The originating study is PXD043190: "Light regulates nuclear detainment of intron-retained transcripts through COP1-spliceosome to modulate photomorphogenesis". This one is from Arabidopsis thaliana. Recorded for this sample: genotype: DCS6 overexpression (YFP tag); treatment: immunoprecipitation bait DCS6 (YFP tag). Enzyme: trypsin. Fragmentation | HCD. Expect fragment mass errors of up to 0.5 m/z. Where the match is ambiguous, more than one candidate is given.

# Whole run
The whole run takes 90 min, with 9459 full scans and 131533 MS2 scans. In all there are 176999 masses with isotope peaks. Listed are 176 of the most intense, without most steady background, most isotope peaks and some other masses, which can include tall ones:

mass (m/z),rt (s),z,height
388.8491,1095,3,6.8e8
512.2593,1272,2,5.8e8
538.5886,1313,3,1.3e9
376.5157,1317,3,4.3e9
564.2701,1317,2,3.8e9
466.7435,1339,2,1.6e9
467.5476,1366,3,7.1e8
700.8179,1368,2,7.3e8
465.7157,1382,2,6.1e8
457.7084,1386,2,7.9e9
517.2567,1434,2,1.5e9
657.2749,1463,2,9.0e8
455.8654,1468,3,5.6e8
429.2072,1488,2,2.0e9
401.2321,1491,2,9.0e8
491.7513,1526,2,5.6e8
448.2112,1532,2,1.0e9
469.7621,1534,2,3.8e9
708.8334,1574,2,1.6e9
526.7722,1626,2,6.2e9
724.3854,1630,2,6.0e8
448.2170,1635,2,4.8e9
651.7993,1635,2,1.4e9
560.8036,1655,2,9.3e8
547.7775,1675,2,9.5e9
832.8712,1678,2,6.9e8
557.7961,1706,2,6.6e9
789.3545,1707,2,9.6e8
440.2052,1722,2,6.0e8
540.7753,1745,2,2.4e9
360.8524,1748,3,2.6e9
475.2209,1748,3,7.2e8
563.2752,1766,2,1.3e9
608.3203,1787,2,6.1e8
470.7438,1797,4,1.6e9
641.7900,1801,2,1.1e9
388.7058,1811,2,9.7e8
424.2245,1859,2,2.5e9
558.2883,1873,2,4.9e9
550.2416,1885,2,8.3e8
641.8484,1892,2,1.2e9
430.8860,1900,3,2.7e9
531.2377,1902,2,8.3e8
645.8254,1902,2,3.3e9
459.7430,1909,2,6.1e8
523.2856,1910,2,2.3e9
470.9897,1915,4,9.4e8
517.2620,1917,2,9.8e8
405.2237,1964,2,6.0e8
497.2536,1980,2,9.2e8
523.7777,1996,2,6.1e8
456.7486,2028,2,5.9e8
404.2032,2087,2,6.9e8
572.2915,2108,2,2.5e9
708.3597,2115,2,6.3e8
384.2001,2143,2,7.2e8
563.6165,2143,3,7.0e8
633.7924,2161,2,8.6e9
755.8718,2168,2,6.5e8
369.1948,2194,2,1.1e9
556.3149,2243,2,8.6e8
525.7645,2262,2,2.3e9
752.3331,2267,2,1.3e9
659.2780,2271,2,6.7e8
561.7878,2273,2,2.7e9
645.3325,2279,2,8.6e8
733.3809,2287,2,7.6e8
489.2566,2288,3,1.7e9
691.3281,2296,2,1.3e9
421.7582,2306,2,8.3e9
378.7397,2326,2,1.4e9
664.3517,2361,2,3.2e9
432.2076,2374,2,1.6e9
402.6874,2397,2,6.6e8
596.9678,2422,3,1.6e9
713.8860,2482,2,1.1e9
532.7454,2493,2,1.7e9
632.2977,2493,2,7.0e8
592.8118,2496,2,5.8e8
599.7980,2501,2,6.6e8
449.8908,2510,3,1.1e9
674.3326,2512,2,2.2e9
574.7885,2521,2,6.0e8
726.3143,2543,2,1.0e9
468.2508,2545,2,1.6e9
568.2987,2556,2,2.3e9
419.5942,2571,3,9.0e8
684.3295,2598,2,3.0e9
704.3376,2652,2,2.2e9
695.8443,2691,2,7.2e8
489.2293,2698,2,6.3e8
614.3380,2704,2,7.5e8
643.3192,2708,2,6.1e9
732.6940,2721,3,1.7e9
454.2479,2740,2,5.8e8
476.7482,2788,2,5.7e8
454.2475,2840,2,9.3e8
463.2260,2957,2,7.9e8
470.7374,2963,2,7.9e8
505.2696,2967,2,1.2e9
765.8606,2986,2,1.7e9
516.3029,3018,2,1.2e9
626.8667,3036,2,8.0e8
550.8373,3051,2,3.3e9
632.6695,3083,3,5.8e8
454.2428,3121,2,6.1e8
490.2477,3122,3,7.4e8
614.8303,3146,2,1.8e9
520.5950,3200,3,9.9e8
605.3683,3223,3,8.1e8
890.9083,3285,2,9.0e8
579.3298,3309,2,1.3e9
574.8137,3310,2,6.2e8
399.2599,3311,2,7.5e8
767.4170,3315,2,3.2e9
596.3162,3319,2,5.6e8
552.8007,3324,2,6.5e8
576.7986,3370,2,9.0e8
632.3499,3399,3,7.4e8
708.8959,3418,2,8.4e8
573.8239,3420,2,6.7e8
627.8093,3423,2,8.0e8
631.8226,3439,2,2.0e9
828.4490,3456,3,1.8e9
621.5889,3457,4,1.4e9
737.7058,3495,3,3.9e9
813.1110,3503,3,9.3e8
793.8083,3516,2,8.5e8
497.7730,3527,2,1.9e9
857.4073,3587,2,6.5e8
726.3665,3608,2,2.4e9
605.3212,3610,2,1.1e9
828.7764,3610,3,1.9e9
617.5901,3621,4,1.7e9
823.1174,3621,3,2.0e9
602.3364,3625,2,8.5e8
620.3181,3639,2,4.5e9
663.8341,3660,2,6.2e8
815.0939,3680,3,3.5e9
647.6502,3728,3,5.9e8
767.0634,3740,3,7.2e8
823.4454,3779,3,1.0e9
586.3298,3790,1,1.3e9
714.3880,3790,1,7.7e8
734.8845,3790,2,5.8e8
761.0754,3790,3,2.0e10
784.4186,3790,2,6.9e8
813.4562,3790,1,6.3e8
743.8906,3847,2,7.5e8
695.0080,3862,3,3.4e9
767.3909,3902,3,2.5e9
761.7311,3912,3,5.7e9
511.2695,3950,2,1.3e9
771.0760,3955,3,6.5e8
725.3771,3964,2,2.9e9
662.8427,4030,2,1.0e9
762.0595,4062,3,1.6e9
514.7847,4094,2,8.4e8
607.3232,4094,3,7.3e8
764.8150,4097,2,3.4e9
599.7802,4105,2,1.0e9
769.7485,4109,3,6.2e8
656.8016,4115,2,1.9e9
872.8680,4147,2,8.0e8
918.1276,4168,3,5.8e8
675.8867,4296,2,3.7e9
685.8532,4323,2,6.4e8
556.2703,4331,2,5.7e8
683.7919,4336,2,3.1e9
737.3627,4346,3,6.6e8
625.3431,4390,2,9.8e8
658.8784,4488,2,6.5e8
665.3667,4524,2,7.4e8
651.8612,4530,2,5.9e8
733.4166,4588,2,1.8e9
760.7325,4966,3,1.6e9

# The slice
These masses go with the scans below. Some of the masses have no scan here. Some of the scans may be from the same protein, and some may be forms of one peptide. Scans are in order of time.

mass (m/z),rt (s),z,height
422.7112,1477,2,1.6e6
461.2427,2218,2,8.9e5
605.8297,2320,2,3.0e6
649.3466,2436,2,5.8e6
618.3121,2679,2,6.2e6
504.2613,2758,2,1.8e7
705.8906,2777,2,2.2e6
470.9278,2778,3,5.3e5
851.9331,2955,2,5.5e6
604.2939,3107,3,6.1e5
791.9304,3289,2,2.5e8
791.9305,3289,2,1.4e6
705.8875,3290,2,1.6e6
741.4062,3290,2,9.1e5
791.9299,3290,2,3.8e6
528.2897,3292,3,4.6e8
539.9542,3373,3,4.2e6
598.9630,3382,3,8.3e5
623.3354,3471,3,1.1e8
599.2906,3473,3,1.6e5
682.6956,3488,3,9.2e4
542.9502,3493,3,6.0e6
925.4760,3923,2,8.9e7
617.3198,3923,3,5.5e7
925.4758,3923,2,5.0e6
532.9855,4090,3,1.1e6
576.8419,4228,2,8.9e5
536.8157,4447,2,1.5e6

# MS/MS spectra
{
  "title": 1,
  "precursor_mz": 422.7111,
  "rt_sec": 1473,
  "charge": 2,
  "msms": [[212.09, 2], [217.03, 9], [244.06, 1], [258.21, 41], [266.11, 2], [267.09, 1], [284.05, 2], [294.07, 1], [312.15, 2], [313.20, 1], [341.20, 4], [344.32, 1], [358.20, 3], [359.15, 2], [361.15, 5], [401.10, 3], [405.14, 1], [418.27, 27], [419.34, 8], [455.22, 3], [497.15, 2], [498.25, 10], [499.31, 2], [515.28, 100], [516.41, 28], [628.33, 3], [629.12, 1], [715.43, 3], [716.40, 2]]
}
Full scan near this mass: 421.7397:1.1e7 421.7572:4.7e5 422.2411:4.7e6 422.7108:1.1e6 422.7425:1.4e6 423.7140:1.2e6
Labelled peaks:
  361.15 y3+
  418.27 y4+
  515.28 y5+
  258.21 y5++
  628.33 y6+
  715.43 y7+
  358.20 y7++
  217.03 b2+
  401.10 y4-NH3+
  497.15 y5-H2O+
  498.25 y5-NH3+
  419.34 y4+ isotope
  499.31 y5-NH3+ isotope
  516.41 y5+ isotope
  716.40 y7+ isotope
Match: ESIPGGER
Estimated confidence: very strong
Protein: Lipoyl synthase, mitochondrial (LIP1, Q9ZWT1)

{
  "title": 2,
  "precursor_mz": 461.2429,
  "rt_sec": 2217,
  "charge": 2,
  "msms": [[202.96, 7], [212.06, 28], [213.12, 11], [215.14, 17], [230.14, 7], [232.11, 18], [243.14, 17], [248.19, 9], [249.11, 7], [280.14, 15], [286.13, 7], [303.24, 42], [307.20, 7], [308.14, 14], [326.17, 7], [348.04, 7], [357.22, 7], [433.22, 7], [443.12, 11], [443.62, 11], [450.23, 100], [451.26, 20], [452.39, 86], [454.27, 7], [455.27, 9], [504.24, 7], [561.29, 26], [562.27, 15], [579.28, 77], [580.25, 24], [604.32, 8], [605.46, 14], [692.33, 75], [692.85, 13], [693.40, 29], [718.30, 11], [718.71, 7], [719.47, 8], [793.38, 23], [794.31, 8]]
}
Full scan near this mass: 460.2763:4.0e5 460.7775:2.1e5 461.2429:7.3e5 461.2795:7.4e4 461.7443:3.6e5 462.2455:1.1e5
Labelled peaks:
  232.11 y2+
  303.24 y3+
  450.23 y4+
  579.28 y5+
  692.33 y6+
  793.38 y7+
  230.14 b2+
  215.14 y2-NH3+
  286.13 y3-NH3+
  433.22 y4-NH3+
  561.29 y5-H2O+
  212.06 b2-H2O+
  326.17 b3-NH3+
  454.27 b4-H2O+
  455.27 b4-NH3+
  452.39 parent-H2O++
  451.26 y4+ isotope
  580.25 y5+ isotope
  794.31 y7+ isotope
Match: QTLEFAGR
Estimated confidence: very strong
Protein: ABC transporter G family member 32 (ABCG32, O81016)

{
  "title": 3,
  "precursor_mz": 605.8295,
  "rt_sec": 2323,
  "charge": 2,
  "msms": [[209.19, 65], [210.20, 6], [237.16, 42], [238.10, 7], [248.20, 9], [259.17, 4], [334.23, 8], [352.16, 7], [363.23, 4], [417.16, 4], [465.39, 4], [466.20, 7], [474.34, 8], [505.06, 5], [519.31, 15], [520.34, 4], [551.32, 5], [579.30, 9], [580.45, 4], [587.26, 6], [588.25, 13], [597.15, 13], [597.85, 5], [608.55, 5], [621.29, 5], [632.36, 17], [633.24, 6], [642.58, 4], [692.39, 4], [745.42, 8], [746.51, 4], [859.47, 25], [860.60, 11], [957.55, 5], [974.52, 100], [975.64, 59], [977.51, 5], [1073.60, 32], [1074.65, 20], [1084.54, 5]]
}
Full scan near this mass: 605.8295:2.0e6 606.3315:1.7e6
Labelled peaks:
  519.31 y5+
  632.36 y6+
  745.42 y7+
  859.47 y8+
  974.52 y9+
  1073.60 y10+
  237.16 b2+
  352.16 b3+
  466.20 b4+
  579.30 b5+
  692.39 b6+
  259.17 y2-NH3+
  957.55 y9-NH3+
  334.23 b3-H2O+
  209.19 a2+
  551.32 a5+
  597.15 parent-H2O++
  520.34 y5+ isotope
  580.45 b5+ isotope
  633.24 y6+ isotope
  746.51 y7+ isotope
  860.60 y8+ isotope
  975.64 y9+ isotope
  1074.65 y10+ isotope
Match: HVDNLISGVTR
Estimated confidence: very strong
Protein: Large ribosomal subunit protein uL6z/uL6y (RPL9B, P49209)

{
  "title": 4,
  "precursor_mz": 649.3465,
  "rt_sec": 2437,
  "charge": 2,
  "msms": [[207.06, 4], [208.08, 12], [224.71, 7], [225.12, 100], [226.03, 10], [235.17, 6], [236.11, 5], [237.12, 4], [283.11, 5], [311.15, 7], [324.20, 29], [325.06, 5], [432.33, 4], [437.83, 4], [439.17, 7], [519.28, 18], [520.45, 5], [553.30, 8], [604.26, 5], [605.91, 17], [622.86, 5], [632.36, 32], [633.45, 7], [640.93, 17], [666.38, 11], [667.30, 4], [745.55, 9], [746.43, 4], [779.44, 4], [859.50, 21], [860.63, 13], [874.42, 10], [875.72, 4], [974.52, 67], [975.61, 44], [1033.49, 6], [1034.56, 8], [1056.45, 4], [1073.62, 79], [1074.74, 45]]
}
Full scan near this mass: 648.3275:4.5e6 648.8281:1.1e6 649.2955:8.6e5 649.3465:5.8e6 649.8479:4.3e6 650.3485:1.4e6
Compared with scan 3, this peptide measures about 87.03 Da heavier. Shared peaks include that scan's y5+, y6+, y7+, y8+, y9+ and y10+. Shifted by that mass: that scan's b2+ to 324.20 (b3+ here), b3+ to 439.17 (b4+ here), b4+ to 553.30 (b5+ here), b5+ to 666.38 (b6+ here), b6+ to 779.44 (b7+ here).
Labelled peaks:
  432.33 y4+
  519.28 y5+
  632.36 y6+
  745.55 y7+
  859.50 y8+
  974.52 y9+
  1073.62 y10+
  605.91 y11++
  225.12 b2+
  324.20 b3+
  439.17 b4+
  553.30 b5+
  666.38 b6+
  779.44 b7+
  207.06 b2-H2O+
  208.08 b2-NH3+
  520.45 y5+ isotope
  633.45 y6+ isotope
  667.30 b6+ isotope
  746.43 y7+ isotope
  860.63 y8+ isotope
  975.61 y9+ isotope
  1074.74 y10+ isotope
Match: SHVDNLISGVTR
Estimated confidence: very strong
Protein: Large ribosomal subunit protein uL6z/uL6y (RPL9B, P49209)

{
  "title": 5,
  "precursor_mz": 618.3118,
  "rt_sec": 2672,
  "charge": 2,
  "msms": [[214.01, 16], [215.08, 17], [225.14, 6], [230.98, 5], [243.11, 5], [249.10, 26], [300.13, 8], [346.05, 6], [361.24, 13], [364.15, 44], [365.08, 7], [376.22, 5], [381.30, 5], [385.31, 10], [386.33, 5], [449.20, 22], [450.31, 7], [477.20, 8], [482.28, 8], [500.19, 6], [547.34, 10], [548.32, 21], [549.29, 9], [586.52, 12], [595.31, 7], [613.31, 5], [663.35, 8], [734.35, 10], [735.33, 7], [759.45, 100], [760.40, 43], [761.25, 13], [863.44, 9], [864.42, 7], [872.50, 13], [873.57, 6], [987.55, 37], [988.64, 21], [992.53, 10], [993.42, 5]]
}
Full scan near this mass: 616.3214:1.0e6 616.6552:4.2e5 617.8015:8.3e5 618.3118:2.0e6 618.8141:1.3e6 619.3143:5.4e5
Labelled peaks:
  361.24 y3+
  547.34 y5+
  759.45 y7+
  872.50 y8+
  987.55 y9+
  249.10 b2+
  364.15 b3+
  477.20 b4+
  243.11 y2-NH3+
  230.98 b2-H2O+
  346.05 b3-H2O+
  449.20 a4+
  365.08 b3+ isotope
  760.40 y7+ isotope
  873.57 y8+ isotope
  988.64 y9+ isotope
Match: TM[+15.9949]DIPDSVTIK
Estimated confidence: very strong
Protein: Large ribosomal subunit protein uL6z/uL6y (RPL9B, P49209)

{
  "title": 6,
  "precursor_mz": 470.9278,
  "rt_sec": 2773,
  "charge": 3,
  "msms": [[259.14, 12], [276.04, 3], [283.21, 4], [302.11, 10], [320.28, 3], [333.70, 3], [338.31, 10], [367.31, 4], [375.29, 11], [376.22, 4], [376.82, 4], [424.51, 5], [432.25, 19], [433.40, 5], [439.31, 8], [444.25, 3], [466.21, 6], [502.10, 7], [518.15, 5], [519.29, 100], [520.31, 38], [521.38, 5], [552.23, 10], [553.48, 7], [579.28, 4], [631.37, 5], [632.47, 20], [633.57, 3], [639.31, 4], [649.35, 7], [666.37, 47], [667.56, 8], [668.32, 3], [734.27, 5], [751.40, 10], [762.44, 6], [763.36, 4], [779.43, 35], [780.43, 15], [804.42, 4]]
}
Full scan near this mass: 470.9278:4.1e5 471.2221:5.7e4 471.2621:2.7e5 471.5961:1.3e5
Relative to scan 4, this peptide measures about 113.08 Da heavier. The peaks in common include that scan's y4+, y5+ and y6+. Moved by the same mass: scan 4's b2+ to 338.31 (b3+ here), b4+ to 552.23 (b5+ here), b5+ to 666.37 (b6+ here), b6+ to 779.43 (b7+ here).
Labelled peaks:
  375.29 y3+
  432.25 y4+
  519.29 y5+
  632.47 y6+
  338.31 b3+
  552.23 b5+
  666.37 b6+
  333.70 b6++
  779.43 b7+
  259.14 y2-NH3+
  320.28 b3-H2O+
  762.44 b7-NH3+
  751.40 a7+
  433.40 y4+ isotope
  520.31 y5+ isotope
  633.57 y6+ isotope
  667.56 b6+ isotope
  763.36 b7-NH3+ isotope
  780.43 b7+ isotope
Match: LSHVDNLISGVTR
Estimated confidence: very strong
Protein: Large ribosomal subunit protein uL6z/uL6y (RPL9B, P49209)

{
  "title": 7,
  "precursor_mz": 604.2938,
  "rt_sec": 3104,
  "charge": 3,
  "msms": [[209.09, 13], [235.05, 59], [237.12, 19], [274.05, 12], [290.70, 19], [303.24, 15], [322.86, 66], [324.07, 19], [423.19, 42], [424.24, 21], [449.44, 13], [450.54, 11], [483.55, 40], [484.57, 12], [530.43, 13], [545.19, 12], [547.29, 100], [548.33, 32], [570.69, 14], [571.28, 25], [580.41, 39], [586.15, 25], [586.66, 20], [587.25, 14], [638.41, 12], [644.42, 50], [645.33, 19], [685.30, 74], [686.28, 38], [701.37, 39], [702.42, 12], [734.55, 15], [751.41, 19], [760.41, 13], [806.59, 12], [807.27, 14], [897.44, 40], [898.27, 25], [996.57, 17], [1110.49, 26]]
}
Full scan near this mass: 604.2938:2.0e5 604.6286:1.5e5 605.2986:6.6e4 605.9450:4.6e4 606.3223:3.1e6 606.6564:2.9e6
Labelled peaks:
  303.24 y2+
  547.29 y4+
  644.42 y5+
  322.86 y5++
  701.37 y6+
  586.15 b4+
  685.30 b5+
  897.44 b7+
  996.57 b8+
  1110.49 b9+
  235.05 a2+
  548.33 y4+ isotope
  645.33 y5+ isotope
  686.28 b5+ isotope
  702.42 y6+ isotope
  898.27 b7+ isotope
Match: YVWHVPDVNGPPM[+15.9949]QR
Estimated confidence: very strong
Protein: APO protein 2, chloroplastic (APO2, Q8W4A5)

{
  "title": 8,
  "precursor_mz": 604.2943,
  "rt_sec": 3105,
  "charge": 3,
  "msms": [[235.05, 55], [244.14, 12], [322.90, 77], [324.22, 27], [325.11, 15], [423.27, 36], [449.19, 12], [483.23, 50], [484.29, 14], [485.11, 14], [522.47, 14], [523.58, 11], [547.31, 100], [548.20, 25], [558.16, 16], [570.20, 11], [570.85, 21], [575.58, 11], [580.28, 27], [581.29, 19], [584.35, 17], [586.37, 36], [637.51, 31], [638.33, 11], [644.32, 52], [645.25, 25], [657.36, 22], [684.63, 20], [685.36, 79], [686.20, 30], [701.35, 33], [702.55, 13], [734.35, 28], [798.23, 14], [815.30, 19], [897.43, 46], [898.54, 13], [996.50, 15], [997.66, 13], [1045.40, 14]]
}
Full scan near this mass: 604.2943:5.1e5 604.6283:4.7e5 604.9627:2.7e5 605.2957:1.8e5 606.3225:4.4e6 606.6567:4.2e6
Same precursor as scan 7 and at about the same time. Shared peaks include that scan's b4+, b5+, b7+, b8+, y4+, y5+, y5++ and y6+.
Labelled peaks:
  547.31 y4+
  644.32 y5+
  322.90 y5++
  701.35 y6+
  815.30 y7+
  586.37 b4+
  685.36 b5+
  897.43 b7+
  996.50 b8+
  584.35 b10++
  235.05 a2+
  657.36 a5+
  449.19 b3+ or b7++
  548.20 y4+ isotope
  645.25 y5+ isotope
  686.20 b5+ isotope
  898.54 b7+ isotope
Match: YVWHVPDVNGPPM[+15.9949]QR
Estimated confidence: very strong
Protein: APO protein 2, chloroplastic (APO2, Q8W4A5)

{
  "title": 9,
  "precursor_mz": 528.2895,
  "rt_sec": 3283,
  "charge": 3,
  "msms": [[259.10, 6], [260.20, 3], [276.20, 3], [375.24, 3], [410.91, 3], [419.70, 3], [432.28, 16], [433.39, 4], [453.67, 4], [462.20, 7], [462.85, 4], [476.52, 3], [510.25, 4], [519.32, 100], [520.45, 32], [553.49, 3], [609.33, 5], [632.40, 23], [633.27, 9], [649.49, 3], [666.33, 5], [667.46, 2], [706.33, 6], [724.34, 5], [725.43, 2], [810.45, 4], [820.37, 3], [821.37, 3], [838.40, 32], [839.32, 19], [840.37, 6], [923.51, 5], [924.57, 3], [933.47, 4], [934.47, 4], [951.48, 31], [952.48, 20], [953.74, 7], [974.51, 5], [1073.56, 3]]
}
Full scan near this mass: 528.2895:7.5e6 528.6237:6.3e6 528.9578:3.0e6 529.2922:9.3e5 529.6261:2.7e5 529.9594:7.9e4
Against scan 6, the neutral mass is about 172.09 Da heavier. Shared peaks include that scan's y3+, y4+, y5+ and y6+. Moved by the same mass, divided by the ion's charge: that scan's b3+ to 510.25 (b5+ here), b5+ to 724.34 (b7+ here), b6+ to 838.40 (b8+ here), b6++ to 419.70 (b8++ here), b7+ to 951.48 (b9+ here).
Labelled peaks:
  276.20 y2+
  375.24 y3+
  432.28 y4+
  519.32 y5+
  632.40 y6+
  974.51 y9+
  1073.56 y10+
  649.49 y12++
  510.25 b5+
  609.33 b6+
  724.34 b7+
  838.40 b8+
  419.70 b8++
  951.48 b9+
  259.10 y2-NH3+
  820.37 b8-H2O+
  821.37 b8-NH3+
  933.47 b9-H2O+
  934.47 b9-NH3+
  433.39 y4+ isotope
  520.45 y5+ isotope
  633.27 y6+ isotope
  725.43 b7+ isotope
  839.32 b8+ isotope
  952.48 b9+ isotope
Match: TALSHVDNLISGVTR
Estimated confidence: very strong
Protein: Large ribosomal subunit protein uL6z/uL6y (RPL9B, P49209)

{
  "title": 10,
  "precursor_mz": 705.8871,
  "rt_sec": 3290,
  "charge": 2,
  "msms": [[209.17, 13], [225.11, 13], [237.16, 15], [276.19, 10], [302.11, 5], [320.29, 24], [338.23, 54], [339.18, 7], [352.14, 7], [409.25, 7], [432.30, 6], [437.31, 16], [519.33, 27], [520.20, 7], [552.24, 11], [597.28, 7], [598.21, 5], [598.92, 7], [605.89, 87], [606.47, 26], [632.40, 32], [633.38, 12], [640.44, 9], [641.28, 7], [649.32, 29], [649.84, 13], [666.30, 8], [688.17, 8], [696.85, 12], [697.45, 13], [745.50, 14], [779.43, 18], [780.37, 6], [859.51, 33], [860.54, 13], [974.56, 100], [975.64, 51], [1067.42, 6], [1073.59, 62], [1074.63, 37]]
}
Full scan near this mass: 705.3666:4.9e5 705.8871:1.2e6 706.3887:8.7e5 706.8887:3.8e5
The same neutral mass as scan 6, in a different charge state, but 9 min later. Shared peaks include scan 6's b3+, b5+, b6+, b7+, y4+, y5+ and y6+.
Labelled peaks:
  276.19 y2+
  432.30 y4+
  519.33 y5+
  632.40 y6+
  745.50 y7+
  859.51 y8+
  974.56 y9+
  1073.59 y10+
  605.89 y11++
  649.84 y12++
  338.23 b3+
  437.31 b4+
  552.24 b5+
  666.30 b6+
  779.43 b7+
  640.44 y12-H2O++
  320.29 b3-H2O+
  409.25 a4+
  696.85 parent-H2O++
  520.20 y5+ isotope
  633.38 y6+ isotope
  780.37 b7+ isotope
  860.54 y8+ isotope
  975.64 y9+ isotope
  1074.63 y10+ isotope
Match: LSHVDNLISGVTR
Estimated confidence: very strong
Protein: Large ribosomal subunit protein uL6z/uL6y (RPL9B, P49209)

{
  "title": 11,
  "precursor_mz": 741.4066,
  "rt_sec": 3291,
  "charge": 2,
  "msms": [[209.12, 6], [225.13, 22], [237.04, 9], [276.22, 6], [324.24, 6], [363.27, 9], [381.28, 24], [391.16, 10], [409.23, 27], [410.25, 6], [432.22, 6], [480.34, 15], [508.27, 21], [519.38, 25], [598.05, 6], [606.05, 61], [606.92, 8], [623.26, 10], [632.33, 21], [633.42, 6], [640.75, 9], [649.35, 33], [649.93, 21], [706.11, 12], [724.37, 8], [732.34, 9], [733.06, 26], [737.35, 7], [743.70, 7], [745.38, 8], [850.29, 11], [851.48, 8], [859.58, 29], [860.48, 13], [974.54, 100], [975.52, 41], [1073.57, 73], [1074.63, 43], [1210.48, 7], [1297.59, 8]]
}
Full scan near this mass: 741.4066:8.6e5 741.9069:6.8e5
Relative to scan 6, this peptide measures about 71.04 Da heavier. Shared peaks include scan 6's y4+, y5+ and y6+. Moved by the same mass: scan 6's b3+ to 409.23 (b4+ here), b5+ to 623.26 (b6+ here), b6+ to 737.35 (b7+ here), b7+ to 850.29 (b8+ here).
Labelled peaks:
  276.22 y2+
  432.22 y4+
  519.38 y5+
  632.33 y6+
  745.38 y7+
  859.58 y8+
  974.54 y9+
  1073.57 y10+
  606.05 y11++
  1297.59 y12+
  649.35 y12++
  706.11 y13++
  409.23 b4+
  508.27 b5+
  623.26 b6+
  737.35 b7+
  850.29 b8+
  391.16 b4-H2O+
  381.28 a4+
  480.34 a5+
  732.34 parent-H2O++
  410.25 b4+ isotope
  633.42 y6+ isotope
  860.48 y8+ isotope
  975.52 y9+ isotope
  1074.63 y10+ isotope
Match: ALSHVDNLISGVTR
Estimated confidence: very strong
Protein: Large ribosomal subunit protein uL6z/uL6y (RPL9B, P49209)

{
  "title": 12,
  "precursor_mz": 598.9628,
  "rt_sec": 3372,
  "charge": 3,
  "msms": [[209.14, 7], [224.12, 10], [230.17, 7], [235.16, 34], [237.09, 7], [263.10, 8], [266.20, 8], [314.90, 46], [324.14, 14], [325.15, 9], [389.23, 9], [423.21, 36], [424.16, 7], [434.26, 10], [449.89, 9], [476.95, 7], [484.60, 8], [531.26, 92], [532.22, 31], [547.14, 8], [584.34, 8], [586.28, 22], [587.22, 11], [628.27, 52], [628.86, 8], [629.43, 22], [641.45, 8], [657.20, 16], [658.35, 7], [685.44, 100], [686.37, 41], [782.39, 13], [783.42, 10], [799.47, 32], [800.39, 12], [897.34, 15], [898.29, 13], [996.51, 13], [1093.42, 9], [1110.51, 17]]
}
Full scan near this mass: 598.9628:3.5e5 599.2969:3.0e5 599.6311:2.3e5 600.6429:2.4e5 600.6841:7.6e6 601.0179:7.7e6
Against scan 7, the neutral mass is about 15.99 Da lighter. The peaks in common include that scan's b4+, b7+ and b8+. Shifted by that mass, divided by the ion's charge: scan 7's y4+ to 531.26, y5+ to 628.27, y5++ to 314.90.
Labelled peaks:
  434.26 y3+
  531.26 y4+
  266.20 y4++
  628.27 y5+
  314.90 y5++
  799.47 y7+
  263.10 b2+
  586.28 b4+
  782.39 b6+
  897.34 b7+
  996.51 b8+
  584.34 b10++
  235.16 a2+
  449.89 y8++ or y12+++
  685.44 y6+ or b5+
  1110.51 y10+ or b9+
  532.22 y4+ isotope
  587.22 b4+ isotope
  800.39 y7+ isotope
Match: YVWHVPDVNGPPMQR
Estimated confidence: very strong
Protein: APO protein 2, chloroplastic (APO2, Q8W4A5)

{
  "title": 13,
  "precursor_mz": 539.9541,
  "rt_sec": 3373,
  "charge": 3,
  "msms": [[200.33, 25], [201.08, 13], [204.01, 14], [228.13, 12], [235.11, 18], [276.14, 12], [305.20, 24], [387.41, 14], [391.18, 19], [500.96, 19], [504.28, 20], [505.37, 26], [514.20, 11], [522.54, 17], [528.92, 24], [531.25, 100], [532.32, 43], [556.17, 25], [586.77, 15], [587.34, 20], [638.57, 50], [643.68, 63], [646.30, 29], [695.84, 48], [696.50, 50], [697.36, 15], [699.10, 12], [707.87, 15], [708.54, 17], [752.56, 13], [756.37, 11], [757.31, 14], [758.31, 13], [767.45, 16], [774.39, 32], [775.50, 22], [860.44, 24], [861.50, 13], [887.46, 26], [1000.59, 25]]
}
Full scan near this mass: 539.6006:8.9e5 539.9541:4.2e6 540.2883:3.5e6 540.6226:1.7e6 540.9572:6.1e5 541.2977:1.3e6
Labelled peaks:
  204.01 y2+
  305.20 y3+
  531.25 y5+
  646.30 y6+
  774.39 y7+
  887.46 y8+
  1000.59 y9+
  500.96 y9++
  638.57 y11++
  695.84 y12++
  752.56 y13++
  228.13 b2+
  707.87 b12++
  514.20 y5-NH3+
  756.37 y7-H2O+
  532.32 y5+ isotope
Match: NLDFQLIKDPETGK
Estimated confidence: very strong
Protein: Large ribosomal subunit protein uL6z/uL6y (RPL9B, P49209)

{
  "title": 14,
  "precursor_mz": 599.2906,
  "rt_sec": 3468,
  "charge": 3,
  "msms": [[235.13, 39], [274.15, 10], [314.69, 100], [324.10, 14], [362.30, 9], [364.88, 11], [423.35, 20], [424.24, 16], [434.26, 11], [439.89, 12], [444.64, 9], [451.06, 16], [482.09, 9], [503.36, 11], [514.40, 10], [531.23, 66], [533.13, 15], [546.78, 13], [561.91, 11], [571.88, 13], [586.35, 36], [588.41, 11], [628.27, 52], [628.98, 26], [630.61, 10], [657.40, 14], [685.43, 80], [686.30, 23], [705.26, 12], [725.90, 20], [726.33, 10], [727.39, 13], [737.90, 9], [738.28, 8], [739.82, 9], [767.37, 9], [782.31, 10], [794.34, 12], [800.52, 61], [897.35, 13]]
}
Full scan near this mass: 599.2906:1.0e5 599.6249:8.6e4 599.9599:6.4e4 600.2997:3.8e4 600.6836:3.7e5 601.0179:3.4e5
Against scan 12, this peptide measures about 0.98 Da heavier. Recurring here: scan 12's b4+, b6+, b7+, y3+, y4+, y5+ and y5++.
Labelled peaks:
  434.26 y3+
  531.23 y4+
  628.27 y5+
  314.69 y5++
  800.52 y7+
  767.37 y13++
  586.35 b4+
  782.31 b6+
  897.35 b7+
  235.13 a2+
  657.40 a5+
  685.43 y6+ or b5+
Match: YVWHVPDVN[+0.9840]GPPMQR
Estimated confidence: strong
Protein: APO protein 2, chloroplastic (APO2, Q8W4A5)

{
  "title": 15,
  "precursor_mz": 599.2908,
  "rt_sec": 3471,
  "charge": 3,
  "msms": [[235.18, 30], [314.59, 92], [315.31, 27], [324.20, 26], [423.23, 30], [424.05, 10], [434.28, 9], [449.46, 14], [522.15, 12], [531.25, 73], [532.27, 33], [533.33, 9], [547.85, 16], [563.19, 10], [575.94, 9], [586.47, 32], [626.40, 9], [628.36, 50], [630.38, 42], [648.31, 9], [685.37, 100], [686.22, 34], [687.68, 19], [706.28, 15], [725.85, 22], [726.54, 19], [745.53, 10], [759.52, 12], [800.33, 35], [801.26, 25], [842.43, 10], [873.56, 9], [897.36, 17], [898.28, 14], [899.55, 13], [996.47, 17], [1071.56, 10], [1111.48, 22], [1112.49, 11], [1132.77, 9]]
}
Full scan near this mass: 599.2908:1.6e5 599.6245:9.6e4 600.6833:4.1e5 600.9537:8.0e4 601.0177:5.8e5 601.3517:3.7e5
Same precursor as scan 14 and at about the same time. Shared peaks include scan 14's b4+, b7+, y3+, y4+, y5+, y5++ and y7+.
Labelled peaks:
  434.28 y3+
  531.25 y4+
  628.36 y5+
  314.59 y5++
  800.33 y7+
  899.55 y8+
  586.47 b4+
  897.36 b7+
  449.46 b7++
  996.47 b8+
  575.94 b10-H2O++
  235.18 a2+
  685.37 y6+ or b5+
  1111.48 y10+ or b9+
  532.27 y4+ isotope
Match: YVWHVPDVN[+0.9840]GPPMQR
Estimated confidence: strong
Protein: APO protein 2, chloroplastic (APO2, Q8W4A5)

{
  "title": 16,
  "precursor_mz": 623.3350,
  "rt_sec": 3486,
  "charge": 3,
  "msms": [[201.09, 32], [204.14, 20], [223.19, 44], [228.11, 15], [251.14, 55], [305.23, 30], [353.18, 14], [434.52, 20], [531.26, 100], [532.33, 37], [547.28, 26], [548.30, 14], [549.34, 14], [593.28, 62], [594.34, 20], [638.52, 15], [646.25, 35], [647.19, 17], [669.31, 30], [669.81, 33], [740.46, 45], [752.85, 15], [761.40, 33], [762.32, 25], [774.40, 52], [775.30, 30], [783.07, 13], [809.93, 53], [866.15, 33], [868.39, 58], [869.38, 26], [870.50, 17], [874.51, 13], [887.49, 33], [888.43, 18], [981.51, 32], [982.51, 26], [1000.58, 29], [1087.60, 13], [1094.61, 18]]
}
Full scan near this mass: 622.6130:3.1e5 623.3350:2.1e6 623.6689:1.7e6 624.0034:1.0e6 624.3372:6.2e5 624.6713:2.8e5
Against scan 13, this peptide measures about 250.14 Da heavier. Recurring here: scan 13's y3+, y5+, y6+, y7+, y8+, y9+, y11++ and y13++.
Labelled peaks:
  204.14 y2+
  305.23 y3+
  531.26 y5+
  646.25 y6+
  774.40 y7+
  887.49 y8+
  1000.58 y9+
  638.52 y11++
  752.85 y13++
  866.15 y15++
  251.14 b2+
  593.28 b5+
  740.46 b6+
  868.39 b7+
  981.51 b8+
  1094.61 b9+
  669.81 b11++
  223.19 a2+
  532.33 y5+ isotope
  594.34 b5+ isotope
  647.19 y6+ isotope
  775.30 y7+ isotope
  869.38 b7+ isotope
  888.43 y8+ isotope
Match: HLNLDFQLIKDPETGK
Estimated confidence: very strong
Protein: Large ribosomal subunit protein uL6z/uL6y (RPL9B, P49209)

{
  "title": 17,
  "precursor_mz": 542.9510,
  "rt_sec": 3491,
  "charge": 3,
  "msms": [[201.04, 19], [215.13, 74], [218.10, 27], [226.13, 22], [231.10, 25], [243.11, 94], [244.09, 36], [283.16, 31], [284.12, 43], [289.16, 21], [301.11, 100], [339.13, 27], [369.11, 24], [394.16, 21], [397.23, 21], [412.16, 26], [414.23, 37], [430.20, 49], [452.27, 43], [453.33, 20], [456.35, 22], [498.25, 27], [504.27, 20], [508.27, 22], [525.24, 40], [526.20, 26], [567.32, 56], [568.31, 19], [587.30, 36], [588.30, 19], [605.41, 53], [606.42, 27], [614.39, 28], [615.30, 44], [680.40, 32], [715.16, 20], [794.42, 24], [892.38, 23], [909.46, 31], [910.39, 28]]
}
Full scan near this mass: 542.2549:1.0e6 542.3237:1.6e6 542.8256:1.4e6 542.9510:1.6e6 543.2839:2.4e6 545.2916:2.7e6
Labelled peaks:
  218.10 y2+
  289.16 y3+
  452.27 y4+
  567.32 y5+
  680.40 y6+
  794.42 y7+
  909.46 y8+
  504.27 b4+
  605.41 b5+
  587.30 b5-H2O+
  568.31 y5+ isotope
  606.42 b5+ isotope
Match: KLFDTIDNLDYAAK
Estimated confidence: very strong
Protein: Oxygen-evolving enhancer protein 3-1, chloroplastic (PSBQ1, Q9XFT3)

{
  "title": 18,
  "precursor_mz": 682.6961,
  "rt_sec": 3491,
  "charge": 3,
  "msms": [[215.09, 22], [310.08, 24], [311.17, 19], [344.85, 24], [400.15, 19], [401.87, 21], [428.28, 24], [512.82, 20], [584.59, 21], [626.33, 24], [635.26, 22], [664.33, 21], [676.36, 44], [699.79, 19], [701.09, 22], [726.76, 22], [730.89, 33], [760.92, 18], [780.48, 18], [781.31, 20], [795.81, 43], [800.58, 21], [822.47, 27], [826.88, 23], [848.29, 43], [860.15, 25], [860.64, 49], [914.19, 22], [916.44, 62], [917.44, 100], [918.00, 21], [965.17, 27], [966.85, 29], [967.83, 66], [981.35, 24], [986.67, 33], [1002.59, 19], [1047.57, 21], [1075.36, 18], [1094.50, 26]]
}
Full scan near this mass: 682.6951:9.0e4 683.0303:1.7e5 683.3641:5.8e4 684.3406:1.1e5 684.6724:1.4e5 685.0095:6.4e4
Labelled peaks:
  310.08 y2+
  626.33 y5+
  981.35 y8+
  1094.50 y9+
  730.89 y12++
  795.81 y13++
  916.44 y15++
  966.85 y16++
  215.09 b2+
  428.28 b7++
  1047.57 b9-H2O+
  860.15 y14++ or b15-H2O++
Match: LTLEELRPLPEETNTYK
Estimated confidence: very strong
Protein: Prefoldin subunit 1 (PFD1, Q94AF7)

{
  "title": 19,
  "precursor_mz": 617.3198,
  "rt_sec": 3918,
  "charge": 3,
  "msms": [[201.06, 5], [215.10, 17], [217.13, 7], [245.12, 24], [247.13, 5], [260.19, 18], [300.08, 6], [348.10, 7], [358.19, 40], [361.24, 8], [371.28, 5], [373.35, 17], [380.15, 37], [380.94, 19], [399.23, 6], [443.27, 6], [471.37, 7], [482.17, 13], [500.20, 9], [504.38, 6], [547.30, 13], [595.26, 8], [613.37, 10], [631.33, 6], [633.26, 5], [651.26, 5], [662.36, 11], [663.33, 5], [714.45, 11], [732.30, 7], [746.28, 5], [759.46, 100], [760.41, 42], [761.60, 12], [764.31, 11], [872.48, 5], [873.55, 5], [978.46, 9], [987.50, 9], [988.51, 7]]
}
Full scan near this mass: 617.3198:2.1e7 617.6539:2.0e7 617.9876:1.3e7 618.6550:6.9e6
Compared with scan 5, the neutral mass is about 614.33 Da heavier. Recurring here: scan 5's y3+, y5+, y7+, y8+ and y9+. Shifted by that mass: that scan's b3+ to 978.46 (b9+ here).
Labelled peaks:
  260.19 y2+
  361.24 y3+
  547.30 y5+
  662.36 y6+
  759.46 y7+
  380.15 y7++
  872.48 y8+
  987.50 y9+
  215.10 b2+
  631.33 b6+
  732.30 b7+
  978.46 b9+
  443.27 y4-NH3+
  613.37 b6-H2O+
  714.45 b7-H2O+
  663.33 y6+ isotope
  760.41 y7+ isotope
Match: TILSSETMDIPDSVTIK
Estimated confidence: very strong
Protein: Large ribosomal subunit protein uL6z/uL6y (RPL9B, P49209)

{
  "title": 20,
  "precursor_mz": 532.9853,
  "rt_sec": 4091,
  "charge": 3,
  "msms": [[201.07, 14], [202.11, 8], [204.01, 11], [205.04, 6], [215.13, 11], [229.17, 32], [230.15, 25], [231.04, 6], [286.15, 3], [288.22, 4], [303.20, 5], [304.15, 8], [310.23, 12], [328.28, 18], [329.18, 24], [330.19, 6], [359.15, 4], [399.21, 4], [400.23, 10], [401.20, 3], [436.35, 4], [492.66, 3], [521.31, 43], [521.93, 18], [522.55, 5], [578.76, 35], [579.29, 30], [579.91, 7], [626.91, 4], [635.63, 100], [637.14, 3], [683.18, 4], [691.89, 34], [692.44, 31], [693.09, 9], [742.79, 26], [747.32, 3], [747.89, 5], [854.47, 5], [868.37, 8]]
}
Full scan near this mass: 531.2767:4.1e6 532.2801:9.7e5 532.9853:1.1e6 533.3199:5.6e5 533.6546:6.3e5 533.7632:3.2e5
Labelled peaks:
  359.15 y3+
  492.66 y9++
  329.18 y9+++
  521.31 y10++
  578.76 y11++
  635.63 y12++
  691.89 y13++
  742.79 y14++
  215.13 b2+
  328.28 b3+
  854.47 y8-NH3+
  310.23 b3-H2O+
Match: LTILDGISGVIRPSR
Estimated confidence: very strong
Protein: ABC transporter G family member 32 (ABCG32, O81016)

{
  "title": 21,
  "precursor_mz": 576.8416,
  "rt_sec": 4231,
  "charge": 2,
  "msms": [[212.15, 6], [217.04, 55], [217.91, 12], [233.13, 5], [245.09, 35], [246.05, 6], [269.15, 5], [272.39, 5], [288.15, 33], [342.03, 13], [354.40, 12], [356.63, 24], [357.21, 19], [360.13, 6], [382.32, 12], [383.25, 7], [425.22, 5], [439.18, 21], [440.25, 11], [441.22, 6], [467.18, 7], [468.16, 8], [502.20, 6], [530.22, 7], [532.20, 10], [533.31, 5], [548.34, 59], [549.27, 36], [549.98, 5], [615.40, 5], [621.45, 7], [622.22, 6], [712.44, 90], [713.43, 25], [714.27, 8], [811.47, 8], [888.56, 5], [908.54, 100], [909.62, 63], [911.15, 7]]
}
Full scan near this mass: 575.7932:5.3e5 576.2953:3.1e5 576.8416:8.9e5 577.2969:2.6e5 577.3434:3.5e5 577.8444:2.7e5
Labelled peaks:
  288.15 y2+
  502.20 y4+
  615.40 y5+
  712.44 y6+
  356.63 y6++
  811.47 y7+
  908.54 y8+
  245.09 b2+
  342.03 b3+
  441.22 b4+
  217.04 a2+
  713.43 y6+ isotope
  909.62 y8+ isotope
Match: PFPVPIVDLR
Estimated confidence: very strong
Protein: APO protein 2, chloroplastic (APO2, Q8W4A5)

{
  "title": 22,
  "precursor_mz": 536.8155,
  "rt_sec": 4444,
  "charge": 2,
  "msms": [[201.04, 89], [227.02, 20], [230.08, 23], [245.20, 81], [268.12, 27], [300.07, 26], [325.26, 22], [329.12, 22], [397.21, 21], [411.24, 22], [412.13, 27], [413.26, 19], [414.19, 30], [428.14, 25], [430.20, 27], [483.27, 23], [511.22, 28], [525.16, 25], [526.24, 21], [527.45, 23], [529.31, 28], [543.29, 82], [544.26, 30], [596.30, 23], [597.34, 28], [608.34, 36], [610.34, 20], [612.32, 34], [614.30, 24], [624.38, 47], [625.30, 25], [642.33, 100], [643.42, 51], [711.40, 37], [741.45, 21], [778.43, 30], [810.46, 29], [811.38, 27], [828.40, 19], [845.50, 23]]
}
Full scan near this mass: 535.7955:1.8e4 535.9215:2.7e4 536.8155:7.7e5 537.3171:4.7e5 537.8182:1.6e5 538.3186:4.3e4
Labelled peaks:
  245.20 y2+
  414.19 b4+
  543.29 b5+
  642.33 b6+
  741.45 b7+
  828.40 b8+
  325.26 b3-H2O+
  397.21 b4-NH3+
  525.16 b5-H2O+
  624.38 b6-H2O+
  810.46 b8-H2O+
  544.26 b5+ isotope
  643.42 b6+ isotope
Match: LTQAEVVSLL
Estimated confidence: very strong
Protein: Fasciclin-like arabinogalactan protein 8 (FLA8, O22126) (or a close relative)

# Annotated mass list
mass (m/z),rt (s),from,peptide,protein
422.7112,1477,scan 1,ESIPGGER,LIP1
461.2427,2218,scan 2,QTLEFAGR,ABCG32
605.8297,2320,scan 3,HVDNLISGVTR,RPL9B
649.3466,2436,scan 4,SHVDNLISGVTR,RPL9B
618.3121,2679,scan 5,TM[+15.9949]DIPDSVTIK,RPL9B
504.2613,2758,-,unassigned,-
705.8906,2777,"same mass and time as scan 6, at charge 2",LSHVDNLISGVTR,RPL9B
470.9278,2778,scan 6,LSHVDNLISGVTR,RPL9B
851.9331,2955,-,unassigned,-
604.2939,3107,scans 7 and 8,YVWHVPDVNGPPM[+15.9949]QR,APO2
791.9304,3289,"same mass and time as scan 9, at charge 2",TALSHVDNLISGVTR,RPL9B
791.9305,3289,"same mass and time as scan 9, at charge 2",TALSHVDNLISGVTR,RPL9B
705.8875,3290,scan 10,LSHVDNLISGVTR,RPL9B
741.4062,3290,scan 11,ALSHVDNLISGVTR,RPL9B
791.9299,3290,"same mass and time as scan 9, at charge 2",TALSHVDNLISGVTR,RPL9B
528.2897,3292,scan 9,TALSHVDNLISGVTR,RPL9B
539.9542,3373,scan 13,NLDFQLIKDPETGK,RPL9B
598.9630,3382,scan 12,YVWHVPDVNGPPMQR,APO2
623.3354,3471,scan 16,HLNLDFQLIKDPETGK,RPL9B
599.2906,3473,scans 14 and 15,YVWHVPDVN[+0.9840]GPPMQR,APO2
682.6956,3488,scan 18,LTLEELRPLPEETNTYK,PFD1
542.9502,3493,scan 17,KLFDTIDNLDYAAK,PSBQ1
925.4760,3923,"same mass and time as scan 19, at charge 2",TILSSETMDIPDSVTIK,RPL9B
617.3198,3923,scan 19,TILSSETMDIPDSVTIK,RPL9B
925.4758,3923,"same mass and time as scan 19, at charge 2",TILSSETMDIPDSVTIK,RPL9B
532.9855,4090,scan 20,LTILDGISGVIRPSR,ABCG32
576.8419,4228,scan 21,PFPVPIVDLR,APO2
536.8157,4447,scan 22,LTQAEVVSLL,FLA8 (or a close relative)

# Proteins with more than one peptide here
- Scans 2 and 20: 2 peptides of ABC transporter G family member 32 (ABCG32, O81016). These scans cover residues 148-162 and 228-235 of its 1420 residues.
- Scans 3, 4, 5, 6, 9, 10, 11, 13, 16 and 19: 9 peptides of Large ribosomal subunit protein uL6z/uL6y (RPL9B, P49209). These scans cover residues 3-19, 40-55 and 75-89 of its 194 residues.
- Scans 7, 8, 12, 14, 15 and 21: 2 peptides of APO protein 2, chloroplastic (APO2, Q8W4A5). These scans cover residues 94-103 and 378-392 of its 440 residues.